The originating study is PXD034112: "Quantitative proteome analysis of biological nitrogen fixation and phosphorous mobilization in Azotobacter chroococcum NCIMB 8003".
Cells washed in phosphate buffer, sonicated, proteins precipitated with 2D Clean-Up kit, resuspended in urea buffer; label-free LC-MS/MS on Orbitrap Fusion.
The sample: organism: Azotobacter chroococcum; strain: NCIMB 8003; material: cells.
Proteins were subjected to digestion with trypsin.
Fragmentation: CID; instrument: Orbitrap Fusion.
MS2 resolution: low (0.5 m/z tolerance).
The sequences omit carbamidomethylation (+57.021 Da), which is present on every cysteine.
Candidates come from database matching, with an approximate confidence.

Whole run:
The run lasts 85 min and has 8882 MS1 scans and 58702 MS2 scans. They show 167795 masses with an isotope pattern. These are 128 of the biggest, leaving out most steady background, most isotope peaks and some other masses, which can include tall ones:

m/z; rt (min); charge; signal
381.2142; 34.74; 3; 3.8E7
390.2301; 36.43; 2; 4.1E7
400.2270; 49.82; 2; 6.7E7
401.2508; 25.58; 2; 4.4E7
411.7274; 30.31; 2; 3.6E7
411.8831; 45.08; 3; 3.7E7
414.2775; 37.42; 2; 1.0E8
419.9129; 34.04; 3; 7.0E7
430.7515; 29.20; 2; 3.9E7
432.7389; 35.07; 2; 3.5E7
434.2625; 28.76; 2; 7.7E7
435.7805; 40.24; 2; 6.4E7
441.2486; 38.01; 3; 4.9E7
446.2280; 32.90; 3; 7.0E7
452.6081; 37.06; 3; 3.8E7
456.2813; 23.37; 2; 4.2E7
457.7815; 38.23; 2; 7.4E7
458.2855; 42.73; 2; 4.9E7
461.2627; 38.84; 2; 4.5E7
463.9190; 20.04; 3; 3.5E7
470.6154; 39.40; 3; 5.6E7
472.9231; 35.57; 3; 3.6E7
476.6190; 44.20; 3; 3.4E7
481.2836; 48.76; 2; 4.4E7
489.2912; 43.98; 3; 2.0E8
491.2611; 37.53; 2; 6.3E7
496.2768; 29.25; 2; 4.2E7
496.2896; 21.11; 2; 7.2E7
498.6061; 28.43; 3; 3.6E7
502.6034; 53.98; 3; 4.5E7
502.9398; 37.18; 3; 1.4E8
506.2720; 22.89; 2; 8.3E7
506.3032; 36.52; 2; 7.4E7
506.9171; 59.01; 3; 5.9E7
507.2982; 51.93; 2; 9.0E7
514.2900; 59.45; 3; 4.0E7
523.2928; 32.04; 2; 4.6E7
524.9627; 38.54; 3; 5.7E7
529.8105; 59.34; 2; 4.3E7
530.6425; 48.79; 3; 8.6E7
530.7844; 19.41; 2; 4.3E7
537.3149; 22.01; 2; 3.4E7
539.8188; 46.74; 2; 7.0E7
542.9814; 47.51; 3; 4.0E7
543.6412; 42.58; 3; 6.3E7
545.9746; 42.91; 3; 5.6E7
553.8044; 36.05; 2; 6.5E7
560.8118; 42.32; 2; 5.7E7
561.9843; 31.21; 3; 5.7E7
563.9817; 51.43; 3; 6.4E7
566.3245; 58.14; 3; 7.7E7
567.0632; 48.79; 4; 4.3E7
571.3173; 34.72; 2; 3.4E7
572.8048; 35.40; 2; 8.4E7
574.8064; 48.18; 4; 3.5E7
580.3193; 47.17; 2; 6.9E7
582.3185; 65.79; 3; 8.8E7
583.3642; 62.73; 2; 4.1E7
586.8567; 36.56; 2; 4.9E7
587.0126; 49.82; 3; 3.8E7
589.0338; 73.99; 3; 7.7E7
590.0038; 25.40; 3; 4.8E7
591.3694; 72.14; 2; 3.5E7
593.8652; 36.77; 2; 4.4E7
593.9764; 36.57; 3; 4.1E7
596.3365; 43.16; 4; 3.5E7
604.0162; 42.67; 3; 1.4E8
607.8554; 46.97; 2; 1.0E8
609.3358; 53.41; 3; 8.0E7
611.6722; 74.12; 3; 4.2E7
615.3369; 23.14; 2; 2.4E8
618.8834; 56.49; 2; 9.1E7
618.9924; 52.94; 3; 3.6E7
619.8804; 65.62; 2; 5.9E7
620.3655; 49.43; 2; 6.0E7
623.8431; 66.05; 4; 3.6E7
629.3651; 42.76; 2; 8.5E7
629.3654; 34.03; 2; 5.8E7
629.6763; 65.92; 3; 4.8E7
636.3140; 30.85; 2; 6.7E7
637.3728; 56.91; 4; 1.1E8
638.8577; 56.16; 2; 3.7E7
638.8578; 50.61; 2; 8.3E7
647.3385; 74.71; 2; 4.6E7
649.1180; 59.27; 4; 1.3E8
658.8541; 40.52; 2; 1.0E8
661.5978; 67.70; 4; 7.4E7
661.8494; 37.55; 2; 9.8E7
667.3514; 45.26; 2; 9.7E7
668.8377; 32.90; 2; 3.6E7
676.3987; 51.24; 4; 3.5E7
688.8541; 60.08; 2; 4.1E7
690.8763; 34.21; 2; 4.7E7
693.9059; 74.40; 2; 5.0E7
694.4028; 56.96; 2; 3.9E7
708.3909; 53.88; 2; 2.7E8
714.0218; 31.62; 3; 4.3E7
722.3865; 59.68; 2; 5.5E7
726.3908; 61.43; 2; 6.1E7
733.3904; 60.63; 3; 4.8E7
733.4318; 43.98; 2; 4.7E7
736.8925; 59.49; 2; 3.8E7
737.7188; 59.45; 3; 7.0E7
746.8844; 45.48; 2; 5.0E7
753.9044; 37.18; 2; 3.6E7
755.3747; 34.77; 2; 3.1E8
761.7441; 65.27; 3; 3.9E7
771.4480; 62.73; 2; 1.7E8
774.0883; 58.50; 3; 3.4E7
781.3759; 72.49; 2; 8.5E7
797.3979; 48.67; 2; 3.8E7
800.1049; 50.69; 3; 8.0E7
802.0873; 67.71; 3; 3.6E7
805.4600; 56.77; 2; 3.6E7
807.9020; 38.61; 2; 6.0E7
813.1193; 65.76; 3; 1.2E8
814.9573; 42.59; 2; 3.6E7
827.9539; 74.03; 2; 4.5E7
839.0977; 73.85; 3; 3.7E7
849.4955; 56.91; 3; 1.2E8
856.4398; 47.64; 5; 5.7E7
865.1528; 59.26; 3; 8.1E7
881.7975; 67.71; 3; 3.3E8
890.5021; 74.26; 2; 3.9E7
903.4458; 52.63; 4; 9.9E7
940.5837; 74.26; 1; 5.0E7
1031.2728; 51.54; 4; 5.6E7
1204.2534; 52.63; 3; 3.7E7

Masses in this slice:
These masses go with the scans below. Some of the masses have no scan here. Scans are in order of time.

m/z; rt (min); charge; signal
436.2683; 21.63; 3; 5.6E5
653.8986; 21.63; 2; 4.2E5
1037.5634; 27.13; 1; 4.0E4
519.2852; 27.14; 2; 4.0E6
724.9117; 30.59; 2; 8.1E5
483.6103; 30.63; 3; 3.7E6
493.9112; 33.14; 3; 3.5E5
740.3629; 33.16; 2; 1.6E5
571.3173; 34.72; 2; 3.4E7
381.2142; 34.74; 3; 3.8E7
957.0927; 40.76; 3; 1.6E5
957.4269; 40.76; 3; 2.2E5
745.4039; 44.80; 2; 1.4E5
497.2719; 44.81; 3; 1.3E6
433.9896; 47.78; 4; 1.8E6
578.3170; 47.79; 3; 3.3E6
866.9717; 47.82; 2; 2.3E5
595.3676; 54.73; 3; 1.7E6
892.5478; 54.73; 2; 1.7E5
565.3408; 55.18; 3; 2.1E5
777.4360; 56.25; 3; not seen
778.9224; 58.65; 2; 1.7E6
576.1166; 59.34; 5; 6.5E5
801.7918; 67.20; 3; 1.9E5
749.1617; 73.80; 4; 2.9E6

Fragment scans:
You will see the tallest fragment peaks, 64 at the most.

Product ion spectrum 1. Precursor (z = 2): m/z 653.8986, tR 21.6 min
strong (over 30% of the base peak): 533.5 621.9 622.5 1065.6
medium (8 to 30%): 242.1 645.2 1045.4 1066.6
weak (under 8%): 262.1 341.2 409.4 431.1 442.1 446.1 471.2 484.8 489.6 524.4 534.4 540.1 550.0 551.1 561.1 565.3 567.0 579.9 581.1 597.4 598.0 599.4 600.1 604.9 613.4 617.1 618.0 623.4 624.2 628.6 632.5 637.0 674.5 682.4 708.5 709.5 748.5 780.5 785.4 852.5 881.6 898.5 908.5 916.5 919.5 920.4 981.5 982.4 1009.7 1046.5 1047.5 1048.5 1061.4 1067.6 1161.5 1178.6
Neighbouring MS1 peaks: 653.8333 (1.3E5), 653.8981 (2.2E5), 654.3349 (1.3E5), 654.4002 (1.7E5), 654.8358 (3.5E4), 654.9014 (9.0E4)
Interpreted peaks: {"b2": 242.1, "y9^2": 484.8, "y10^2": 533.5, "y5": 565.3, "b10": 1061.4, "y10": 1065.6, "y10 iso1": 1066.6}
Leading candidate: LKPSTSKGVYVK
Certainty: almost certain, 99%

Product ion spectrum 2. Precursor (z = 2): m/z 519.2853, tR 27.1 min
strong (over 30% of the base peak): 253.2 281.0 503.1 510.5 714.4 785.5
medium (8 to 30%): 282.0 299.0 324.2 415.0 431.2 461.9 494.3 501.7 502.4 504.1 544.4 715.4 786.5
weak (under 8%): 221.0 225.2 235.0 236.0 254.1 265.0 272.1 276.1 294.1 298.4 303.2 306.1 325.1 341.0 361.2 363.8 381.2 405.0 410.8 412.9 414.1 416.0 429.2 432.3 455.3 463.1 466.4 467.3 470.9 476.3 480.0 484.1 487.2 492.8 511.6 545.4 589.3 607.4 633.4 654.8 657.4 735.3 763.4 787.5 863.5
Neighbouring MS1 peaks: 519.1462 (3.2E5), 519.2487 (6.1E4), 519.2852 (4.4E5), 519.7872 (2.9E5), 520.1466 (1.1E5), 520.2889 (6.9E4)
Interpreted peaks: {"a2": 225.2, "b2": 253.2, "y2": 303.2, "b3-18": 306.1, "b3": 324.2, "b4": 381.2, "y3": 431.2, "y3 iso1": 432.3, "y8^2": 461.9, "b5-18": 476.3, "b5": 494.3, "parent-18^2": 510.5, "y4": 544.4, "y4 iso1": 545.4, "b6-18": 589.3, "b6": 607.4, "y5": 657.4, "y6": 714.4, "y6 iso1": 715.4, "y7": 785.5, "y7 iso1": 786.5, "b8": 863.5}
Leading candidate: DHAGLLQQR
Certainty: almost certain, 99%

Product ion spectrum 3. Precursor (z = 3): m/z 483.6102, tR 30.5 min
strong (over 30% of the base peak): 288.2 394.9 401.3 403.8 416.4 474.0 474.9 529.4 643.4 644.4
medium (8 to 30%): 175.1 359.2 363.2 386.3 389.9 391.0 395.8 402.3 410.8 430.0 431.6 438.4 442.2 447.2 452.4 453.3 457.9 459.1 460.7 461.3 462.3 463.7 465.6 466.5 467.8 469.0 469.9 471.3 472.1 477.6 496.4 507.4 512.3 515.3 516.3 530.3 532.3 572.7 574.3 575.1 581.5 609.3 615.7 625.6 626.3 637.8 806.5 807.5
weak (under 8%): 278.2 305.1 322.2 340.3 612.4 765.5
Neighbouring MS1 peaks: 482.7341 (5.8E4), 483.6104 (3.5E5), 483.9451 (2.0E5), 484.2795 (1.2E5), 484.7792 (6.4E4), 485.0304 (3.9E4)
Interpreted peaks: {"y1": 175.1, "y2": 288.2, "b3": 359.2, "y3": 401.3, "y3 iso1": 402.3, "y6^2 or b7^2": 403.8, "y10^3": 416.4, "y7^2": 467.8, "y8^2": 496.4, "b5": 515.3, "y4": 529.4, "y4 iso1": 530.3, "b10^2": 581.5, "b11^2": 637.8, "y5 or b6": 643.4, "y6 or b7": 806.5}
Leading candidate: SDRVGKYNQLLR
Certainty: almost certain, 99%

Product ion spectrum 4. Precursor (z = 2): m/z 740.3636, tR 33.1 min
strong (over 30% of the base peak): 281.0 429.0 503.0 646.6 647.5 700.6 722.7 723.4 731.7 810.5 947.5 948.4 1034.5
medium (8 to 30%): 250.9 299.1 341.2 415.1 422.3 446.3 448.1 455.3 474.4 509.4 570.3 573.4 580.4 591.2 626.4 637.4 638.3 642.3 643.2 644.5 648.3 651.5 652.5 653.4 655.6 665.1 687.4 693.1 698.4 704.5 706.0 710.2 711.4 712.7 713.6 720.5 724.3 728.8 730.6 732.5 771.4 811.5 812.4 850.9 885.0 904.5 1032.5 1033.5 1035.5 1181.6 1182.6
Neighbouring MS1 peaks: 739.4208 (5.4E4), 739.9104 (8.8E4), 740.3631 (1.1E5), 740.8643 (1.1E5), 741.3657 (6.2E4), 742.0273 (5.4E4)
Interpreted peaks: {"b3": 299.1, "b4": 446.3, "y8^2": 474.4, "y11^2": 655.6, "y6": 723.4, "y6 iso1": 724.3, "parent-18^2": 731.7, "y7": 810.5, "y7 iso1": 811.5, "b8": 904.5, "y8": 947.5, "y8 iso1": 948.4, "b9": 1032.5, "y9": 1034.5, "y9 iso1": 1035.5, "y10": 1181.6}
Leading candidate: AVQFSHSFQSGER
Certainty: almost certain, 99%

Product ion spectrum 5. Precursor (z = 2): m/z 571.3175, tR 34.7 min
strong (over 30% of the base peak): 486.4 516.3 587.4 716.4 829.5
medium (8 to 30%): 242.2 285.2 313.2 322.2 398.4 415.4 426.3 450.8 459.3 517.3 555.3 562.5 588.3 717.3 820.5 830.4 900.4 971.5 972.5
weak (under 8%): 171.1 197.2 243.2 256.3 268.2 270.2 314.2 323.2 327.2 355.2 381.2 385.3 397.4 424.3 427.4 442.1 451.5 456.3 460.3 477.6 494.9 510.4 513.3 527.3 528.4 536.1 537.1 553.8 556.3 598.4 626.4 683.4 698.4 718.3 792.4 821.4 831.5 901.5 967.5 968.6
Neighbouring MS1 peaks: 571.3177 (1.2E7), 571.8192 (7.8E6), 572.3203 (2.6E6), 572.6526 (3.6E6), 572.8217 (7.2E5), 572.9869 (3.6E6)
Interpreted peaks: {"b2": 171.1, "b3": 242.2, "a4": 285.2, "b4": 313.2, "y2": 322.2, "a5": 398.4, "y7^2": 415.4, "b5": 426.3, "b5 iso1": 427.4, "y8^2": 450.8, "y3": 459.3, "y3 iso1": 460.3, "y9^2": 486.4, "y4": 516.3, "y4 iso1": 517.3, "b6": 555.3, "b6 iso1": 556.3, "parent-18^2": 562.5, "y5": 587.4, "y5 iso1": 588.3, "b7": 626.4, "b8": 683.4, "y6-18": 698.4, "y6": 716.4, "y6 iso1": 717.3, "b9": 820.5, "b9 iso1": 821.4, "y7": 829.5, "y7 iso1": 830.4, "y8": 900.4, "y8 iso1": 901.5, "b10": 967.5, "b10 iso1": 968.6, "y9": 971.5, "y9 iso1": 972.5}
Leading candidate: AVAAIEAGHFR
Certainty: almost certain, 99%

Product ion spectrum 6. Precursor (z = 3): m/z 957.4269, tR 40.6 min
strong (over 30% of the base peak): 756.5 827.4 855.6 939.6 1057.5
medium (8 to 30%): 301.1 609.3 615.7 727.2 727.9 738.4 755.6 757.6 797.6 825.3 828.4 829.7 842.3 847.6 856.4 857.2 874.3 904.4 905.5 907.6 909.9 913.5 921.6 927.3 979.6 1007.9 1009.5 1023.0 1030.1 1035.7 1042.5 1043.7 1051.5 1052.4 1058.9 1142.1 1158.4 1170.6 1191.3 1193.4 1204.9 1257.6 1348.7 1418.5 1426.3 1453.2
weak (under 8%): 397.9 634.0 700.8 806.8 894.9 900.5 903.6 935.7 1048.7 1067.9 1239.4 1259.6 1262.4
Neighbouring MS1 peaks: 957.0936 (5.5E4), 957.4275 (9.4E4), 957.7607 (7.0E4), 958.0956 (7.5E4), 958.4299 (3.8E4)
Interpreted peaks: {"b6": 727.2, "y8-18": 738.4, "y8": 756.5, "y8 iso1": 757.6, "b14^2": 806.8, "y9": 827.4, "y9 iso1": 828.4, "b7": 855.6, "y17^2": 874.3, "b16-18^2": 905.5, "y18^2": 909.9, "y20^2": 1007.9, "y11": 1042.5, "b9": 1051.5, "b9 iso1": 1052.4, "b19^2": 1057.5, "y12": 1170.6, "b11": 1193.4, "y13": 1257.6}
Leading candidate: HCPDCGQPVAACVCSQSQAPAGDGIAR with an M+1 precursor
Certainty: highly likely, 90%

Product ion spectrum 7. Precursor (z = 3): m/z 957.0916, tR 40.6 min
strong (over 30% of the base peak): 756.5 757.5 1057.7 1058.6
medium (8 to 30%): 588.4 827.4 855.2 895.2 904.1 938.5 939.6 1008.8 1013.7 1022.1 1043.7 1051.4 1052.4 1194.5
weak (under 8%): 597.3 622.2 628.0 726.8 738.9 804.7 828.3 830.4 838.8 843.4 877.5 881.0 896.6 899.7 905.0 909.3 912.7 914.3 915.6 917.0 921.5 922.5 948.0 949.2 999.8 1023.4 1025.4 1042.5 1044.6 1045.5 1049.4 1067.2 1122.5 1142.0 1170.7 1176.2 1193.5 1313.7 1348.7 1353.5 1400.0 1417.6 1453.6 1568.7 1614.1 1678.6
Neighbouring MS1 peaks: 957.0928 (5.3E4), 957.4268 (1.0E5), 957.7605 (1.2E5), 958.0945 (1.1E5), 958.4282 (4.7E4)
Interpreted peaks: {"y6": 588.4, "b11^2": 597.3, "b13^2": 726.8, "y8": 756.5, "y8 iso1": 757.5, "y9": 827.4, "y9 iso1": 828.3, "y16^2": 838.8, "b7": 855.2, "b16^2": 914.3, "y10-17": 938.5, "y10-17 iso1": 939.6, "b18^2": 1022.1, "a9": 1023.4, "y11-17": 1025.4, "y11": 1042.5, "b9": 1051.4, "b9 iso1": 1052.4, "b19^2": 1057.7, "b10": 1122.5, "y12": 1170.7, "b11": 1193.5, "b12": 1353.5, "y14": 1417.6}
Leading candidate: HCPDCGQPVAACVCSQSQAPAGDGIAR
Certainty: highly likely, 90%

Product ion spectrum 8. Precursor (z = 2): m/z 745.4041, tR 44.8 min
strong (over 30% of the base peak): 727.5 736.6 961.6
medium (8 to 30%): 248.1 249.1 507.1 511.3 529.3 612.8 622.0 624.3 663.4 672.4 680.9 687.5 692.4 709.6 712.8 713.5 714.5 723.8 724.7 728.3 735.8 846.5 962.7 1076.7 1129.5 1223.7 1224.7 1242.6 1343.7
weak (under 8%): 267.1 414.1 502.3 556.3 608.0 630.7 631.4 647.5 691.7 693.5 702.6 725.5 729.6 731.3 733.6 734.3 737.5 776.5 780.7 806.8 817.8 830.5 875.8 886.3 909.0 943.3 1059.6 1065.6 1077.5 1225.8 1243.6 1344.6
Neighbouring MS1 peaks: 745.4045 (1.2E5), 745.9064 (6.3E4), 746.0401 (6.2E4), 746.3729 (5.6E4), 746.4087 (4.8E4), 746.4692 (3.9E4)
Interpreted peaks: {"y2": 248.1, "b2-18": 249.1, "b2": 267.1, "b3": 414.1, "b4-18": 511.3, "b4": 529.3, "b10^2": 622.0, "b5-18": 624.3, "y11^2": 680.9, "y6": 692.4, "y6 iso1": 693.5, "parent-18^2": 736.6, "y7-18": 830.5, "y8": 961.6, "y8 iso1": 962.7, "y9-17": 1059.6, "y9": 1076.7, "y9 iso1": 1077.5, "b9": 1129.5, "y10": 1223.7, "b10": 1242.6, "b10 iso1": 1243.6, "b11": 1343.7, "b11 iso1": 1344.6}
Leading candidate: EHFDLRPYAITK
Certainty: almost certain, 99%

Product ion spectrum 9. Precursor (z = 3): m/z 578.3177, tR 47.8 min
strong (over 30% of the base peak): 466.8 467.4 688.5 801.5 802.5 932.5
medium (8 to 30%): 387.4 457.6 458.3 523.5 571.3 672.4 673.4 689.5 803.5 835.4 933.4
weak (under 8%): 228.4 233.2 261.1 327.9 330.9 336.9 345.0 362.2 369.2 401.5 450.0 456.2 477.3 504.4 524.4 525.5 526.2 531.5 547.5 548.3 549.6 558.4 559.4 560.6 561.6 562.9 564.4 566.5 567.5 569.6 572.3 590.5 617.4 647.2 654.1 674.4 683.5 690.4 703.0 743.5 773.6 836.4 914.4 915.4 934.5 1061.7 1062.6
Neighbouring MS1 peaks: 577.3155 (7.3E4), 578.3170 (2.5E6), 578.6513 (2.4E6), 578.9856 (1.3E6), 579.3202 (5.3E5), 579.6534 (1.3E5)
Interpreted peaks: {"y3": 369.2, "b7^2": 401.5, "b8^2": 450.0, "y8^2": 466.8, "b4": 504.4, "y9^2": 523.5, "b9^2": 531.5, "y5": 571.3, "y5 iso1": 572.3, "y6": 672.4, "y6 iso1": 673.4, "b6": 688.5, "b6 iso1": 689.5, "b7": 801.5, "b7 iso1": 802.5, "y7": 835.4, "y7 iso1": 836.4, "y8-18": 914.4, "y8-18 iso1": 915.4, "y8": 932.5, "b9": 1061.7}
Leading candidate: ARYLALLPYTDSHGR
Certainty: almost certain, 99%

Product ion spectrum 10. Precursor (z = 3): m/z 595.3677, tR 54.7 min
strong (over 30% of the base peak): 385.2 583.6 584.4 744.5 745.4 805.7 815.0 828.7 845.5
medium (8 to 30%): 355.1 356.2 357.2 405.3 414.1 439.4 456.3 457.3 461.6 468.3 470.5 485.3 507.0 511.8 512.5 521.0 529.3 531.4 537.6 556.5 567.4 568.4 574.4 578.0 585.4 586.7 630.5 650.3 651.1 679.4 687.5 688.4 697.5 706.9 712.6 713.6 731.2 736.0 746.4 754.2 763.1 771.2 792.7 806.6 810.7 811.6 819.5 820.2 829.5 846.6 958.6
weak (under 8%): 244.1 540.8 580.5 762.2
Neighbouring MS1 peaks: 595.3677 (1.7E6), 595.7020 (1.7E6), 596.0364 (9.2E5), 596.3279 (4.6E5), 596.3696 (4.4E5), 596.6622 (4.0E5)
Interpreted peaks: {"b2": 244.1, "a4": 457.3, "b4-17": 468.3, "b8^2": 470.5, "b4": 485.3, "b9^2": 521.0, "y5": 531.4, "b5-17": 567.4, "b11^2": 578.0, "b5": 584.4, "b5 iso1": 585.4, "y6": 630.5, "y13^2": 650.3, "y7": 687.5, "y7 iso1": 688.4, "b6": 712.6, "b6 iso1": 713.6, "y8": 744.5, "y8 iso1": 745.4, "b15-18^2": 754.2, "y15-18^2": 762.2, "b15^2": 763.1, "y15^2": 771.2, "b16^2 or y16-18^2": 819.5, "y16^2": 828.7, "y9": 845.5, "y9 iso1": 846.6, "y10": 958.6}
Leading candidate: KDQIVKNLTGGVASLIK
Certainty: almost certain, 99%

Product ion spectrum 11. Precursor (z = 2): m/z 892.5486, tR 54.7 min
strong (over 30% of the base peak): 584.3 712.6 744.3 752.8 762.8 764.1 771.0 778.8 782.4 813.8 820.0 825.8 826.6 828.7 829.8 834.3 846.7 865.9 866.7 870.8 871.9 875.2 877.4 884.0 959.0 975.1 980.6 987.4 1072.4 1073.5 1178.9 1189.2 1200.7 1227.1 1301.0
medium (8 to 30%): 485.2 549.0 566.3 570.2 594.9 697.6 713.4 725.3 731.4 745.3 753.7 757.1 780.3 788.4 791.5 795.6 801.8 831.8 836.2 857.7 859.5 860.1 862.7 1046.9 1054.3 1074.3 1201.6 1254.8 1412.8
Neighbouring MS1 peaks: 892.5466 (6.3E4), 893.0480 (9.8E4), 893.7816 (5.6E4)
Same neutral mass as scan 10, in a different charge state and at about the same time. Recurring here: that scan's b4, b5, b6, y8, y15^2 and y16^2.
Interpreted peaks: {"b4": 485.2, "b5-18": 566.3, "b5": 584.3, "b6": 712.6, "b6 iso1": 713.4, "y8": 744.3, "y8 iso1": 745.3, "y15^2": 771.0, "y16^2": 828.7, "y11": 1072.4, "y11 iso1": 1073.5, "y12": 1200.7, "y12 iso1": 1201.6, "y14": 1412.8}
Leading candidate: KDQIVKNLTGGVASLIK
Certainty: almost certain, 99%

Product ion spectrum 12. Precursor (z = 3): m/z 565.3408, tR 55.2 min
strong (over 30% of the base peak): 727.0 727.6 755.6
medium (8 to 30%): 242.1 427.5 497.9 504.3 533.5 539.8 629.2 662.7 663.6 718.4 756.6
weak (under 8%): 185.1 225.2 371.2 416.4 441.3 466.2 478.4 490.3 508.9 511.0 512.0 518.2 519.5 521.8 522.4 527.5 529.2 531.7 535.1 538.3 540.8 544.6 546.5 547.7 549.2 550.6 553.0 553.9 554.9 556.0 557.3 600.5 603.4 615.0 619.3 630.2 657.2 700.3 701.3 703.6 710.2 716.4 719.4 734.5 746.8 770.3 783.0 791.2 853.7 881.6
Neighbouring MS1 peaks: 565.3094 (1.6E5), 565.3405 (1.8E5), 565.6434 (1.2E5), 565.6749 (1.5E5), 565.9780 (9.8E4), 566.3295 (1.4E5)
Interpreted peaks: {"b2": 242.1, "y8^2 or b4": 427.5, "y10^2": 519.5, "y5": 600.5, "a6": 629.2, "y13^2": 662.7, "y14^2": 727.0, "b7": 770.3, "y8": 853.7}
Leading candidate: LQQGDDLAPGVLKIVK
Certainty: almost certain, 99%

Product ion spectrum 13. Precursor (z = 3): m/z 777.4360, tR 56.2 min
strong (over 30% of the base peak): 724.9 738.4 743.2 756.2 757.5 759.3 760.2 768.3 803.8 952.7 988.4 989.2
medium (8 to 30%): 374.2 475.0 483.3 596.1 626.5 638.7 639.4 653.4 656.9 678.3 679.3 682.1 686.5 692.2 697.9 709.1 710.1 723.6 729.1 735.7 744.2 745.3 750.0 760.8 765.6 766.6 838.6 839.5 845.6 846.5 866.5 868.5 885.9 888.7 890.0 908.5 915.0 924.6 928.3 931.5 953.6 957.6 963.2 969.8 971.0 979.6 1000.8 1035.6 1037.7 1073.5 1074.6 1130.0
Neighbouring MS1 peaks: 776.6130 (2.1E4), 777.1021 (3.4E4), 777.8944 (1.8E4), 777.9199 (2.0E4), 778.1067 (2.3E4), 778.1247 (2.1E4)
Interpreted peaks: {"y3": 374.2, "b6": 483.3, "b17^2": 743.2, "y15^2": 803.8, "b11": 838.6, "y7": 845.6, "y7 iso1": 846.5, "y17^2": 888.7, "y19^2": 952.7, "y20^2": 988.4, "y21^2": 1037.7, "y22^2": 1073.5}
Leading candidate: LAAVAGAVAGGYAGNKIQETLQAR with an M+1 precursor
Certainty: less likely, 35%
Not ruled out: LAAVAGAVAGGYAGNKIQ(deam)ETLQAR (less likely, 30%); LAAVAGAVAGGYAGN(deam)KIQETLQAR (less likely, 25%); LAAVAGAVAGGYAGNKIQETLQ(deam)AR (less likely, 5%)

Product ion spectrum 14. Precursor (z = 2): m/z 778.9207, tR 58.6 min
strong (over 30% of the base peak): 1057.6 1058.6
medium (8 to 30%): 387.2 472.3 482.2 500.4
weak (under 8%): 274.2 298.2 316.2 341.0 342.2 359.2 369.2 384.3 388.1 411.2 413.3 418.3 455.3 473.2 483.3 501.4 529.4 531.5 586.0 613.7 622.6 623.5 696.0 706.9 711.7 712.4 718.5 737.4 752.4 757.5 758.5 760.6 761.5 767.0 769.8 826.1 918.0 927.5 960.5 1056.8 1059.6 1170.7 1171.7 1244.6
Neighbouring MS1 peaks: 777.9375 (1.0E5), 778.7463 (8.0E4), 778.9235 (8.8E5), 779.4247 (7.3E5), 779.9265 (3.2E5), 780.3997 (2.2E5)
Interpreted peaks: {"b3-18": 298.2, "b3": 316.2, "a4": 359.2, "b4-18": 369.2, "b4": 387.2, "b4 iso1": 388.1, "y4": 418.3, "a5": 472.3, "b5-18": 482.2, "b5-18 iso1": 483.3, "b5": 500.4, "b5 iso1": 501.4, "y10^2": 529.4, "y11^2": 586.0, "y9": 960.5, "y10": 1057.6, "y10 iso1": 1058.6, "y11": 1170.7, "y11 iso1": 1171.7}
Leading candidate: LSDALPGEQDIASIK
Certainty: almost certain, 99%

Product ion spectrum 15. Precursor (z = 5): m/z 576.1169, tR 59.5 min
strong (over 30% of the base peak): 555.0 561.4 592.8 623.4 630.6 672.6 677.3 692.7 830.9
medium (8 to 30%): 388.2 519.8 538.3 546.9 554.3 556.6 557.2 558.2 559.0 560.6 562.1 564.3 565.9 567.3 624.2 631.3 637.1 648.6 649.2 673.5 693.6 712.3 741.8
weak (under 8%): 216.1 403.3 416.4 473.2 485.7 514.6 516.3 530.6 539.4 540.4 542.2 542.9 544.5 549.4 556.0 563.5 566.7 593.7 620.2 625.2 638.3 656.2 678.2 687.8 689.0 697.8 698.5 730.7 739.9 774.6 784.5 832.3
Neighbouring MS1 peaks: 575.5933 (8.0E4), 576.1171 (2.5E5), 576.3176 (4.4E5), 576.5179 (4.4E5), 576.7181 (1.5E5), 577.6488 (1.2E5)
Interpreted peaks: {"b4": 388.2, "y3": 403.3, "b6-18": 538.3, "b6-18 iso1": 539.4, "y16^3": 592.8, "y17^3": 630.6, "y18^3 or b13^2": 692.7, "y19^3": 741.8, "b8-18": 784.5, "y15^2": 830.9}
Leading candidate: ATNTPAVFWLDPARAHDAQVIAKVER
Certainty: more likely than not, 75%
Not ruled out: anything else (less likely, 25%)

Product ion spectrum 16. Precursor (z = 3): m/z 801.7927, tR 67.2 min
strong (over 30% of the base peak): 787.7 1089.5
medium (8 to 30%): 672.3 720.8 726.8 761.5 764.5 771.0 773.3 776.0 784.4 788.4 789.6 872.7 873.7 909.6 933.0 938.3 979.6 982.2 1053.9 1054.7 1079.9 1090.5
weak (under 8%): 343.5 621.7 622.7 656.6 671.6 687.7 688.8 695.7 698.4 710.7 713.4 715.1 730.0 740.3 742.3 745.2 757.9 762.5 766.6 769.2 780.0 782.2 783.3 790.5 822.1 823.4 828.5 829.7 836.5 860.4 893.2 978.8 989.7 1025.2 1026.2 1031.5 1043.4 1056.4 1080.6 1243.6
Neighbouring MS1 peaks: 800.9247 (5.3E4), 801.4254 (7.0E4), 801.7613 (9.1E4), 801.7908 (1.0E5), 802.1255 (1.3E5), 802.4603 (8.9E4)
Interpreted peaks: {"y12^2": 671.6, "y21^3": 726.8, "y14-18^2": 761.5, "y22^3": 764.5, "y16^2": 909.6, "y17^2": 938.3, "y19^2": 1025.2, "y20^2": 1053.9, "y21^2": 1089.5}
Leading candidate: LLAGSSGYDVVVPSNPFLAKQIK
Certainty: highly likely, 90%

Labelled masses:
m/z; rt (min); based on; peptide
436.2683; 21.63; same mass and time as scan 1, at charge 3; LKPSTSKGVYVK
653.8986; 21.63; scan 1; LKPSTSKGVYVK
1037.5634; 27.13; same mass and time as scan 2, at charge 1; DHAGLLQQR
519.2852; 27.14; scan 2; DHAGLLQQR
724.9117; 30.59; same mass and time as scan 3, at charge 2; SDRVGKYNQLLR
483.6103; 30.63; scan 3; SDRVGKYNQLLR
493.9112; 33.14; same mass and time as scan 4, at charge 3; AVQFSHSFQSGER
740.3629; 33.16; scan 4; AVQFSHSFQSGER
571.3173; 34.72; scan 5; AVAAIEAGHFR
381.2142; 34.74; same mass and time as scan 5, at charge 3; AVAAIEAGHFR
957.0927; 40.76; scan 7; HCPDCGQPVAACVCSQSQAPAGDGIAR
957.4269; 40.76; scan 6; HCPDCGQPVAACVCSQSQAPAGDGIAR with an M+1 precursor
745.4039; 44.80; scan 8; EHFDLRPYAITK
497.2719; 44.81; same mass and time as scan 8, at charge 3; EHFDLRPYAITK
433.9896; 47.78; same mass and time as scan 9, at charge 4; ARYLALLPYTDSHGR
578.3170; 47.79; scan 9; ARYLALLPYTDSHGR
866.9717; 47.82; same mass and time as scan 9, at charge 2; ARYLALLPYTDSHGR
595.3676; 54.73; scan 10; KDQIVKNLTGGVASLIK
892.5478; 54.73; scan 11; KDQIVKNLTGGVASLIK
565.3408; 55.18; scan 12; LQQGDDLAPGVLKIVK
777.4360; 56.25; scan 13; LAAVAGAVAGGYAGNKIQETLQAR with an M+1 precursor (uncertain)
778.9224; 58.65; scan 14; LSDALPGEQDIASIK
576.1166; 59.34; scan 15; ATNTPAVFWLDPARAHDAQVIAKVER (uncertain)
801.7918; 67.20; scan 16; LLAGSSGYDVVVPSNPFLAKQIK
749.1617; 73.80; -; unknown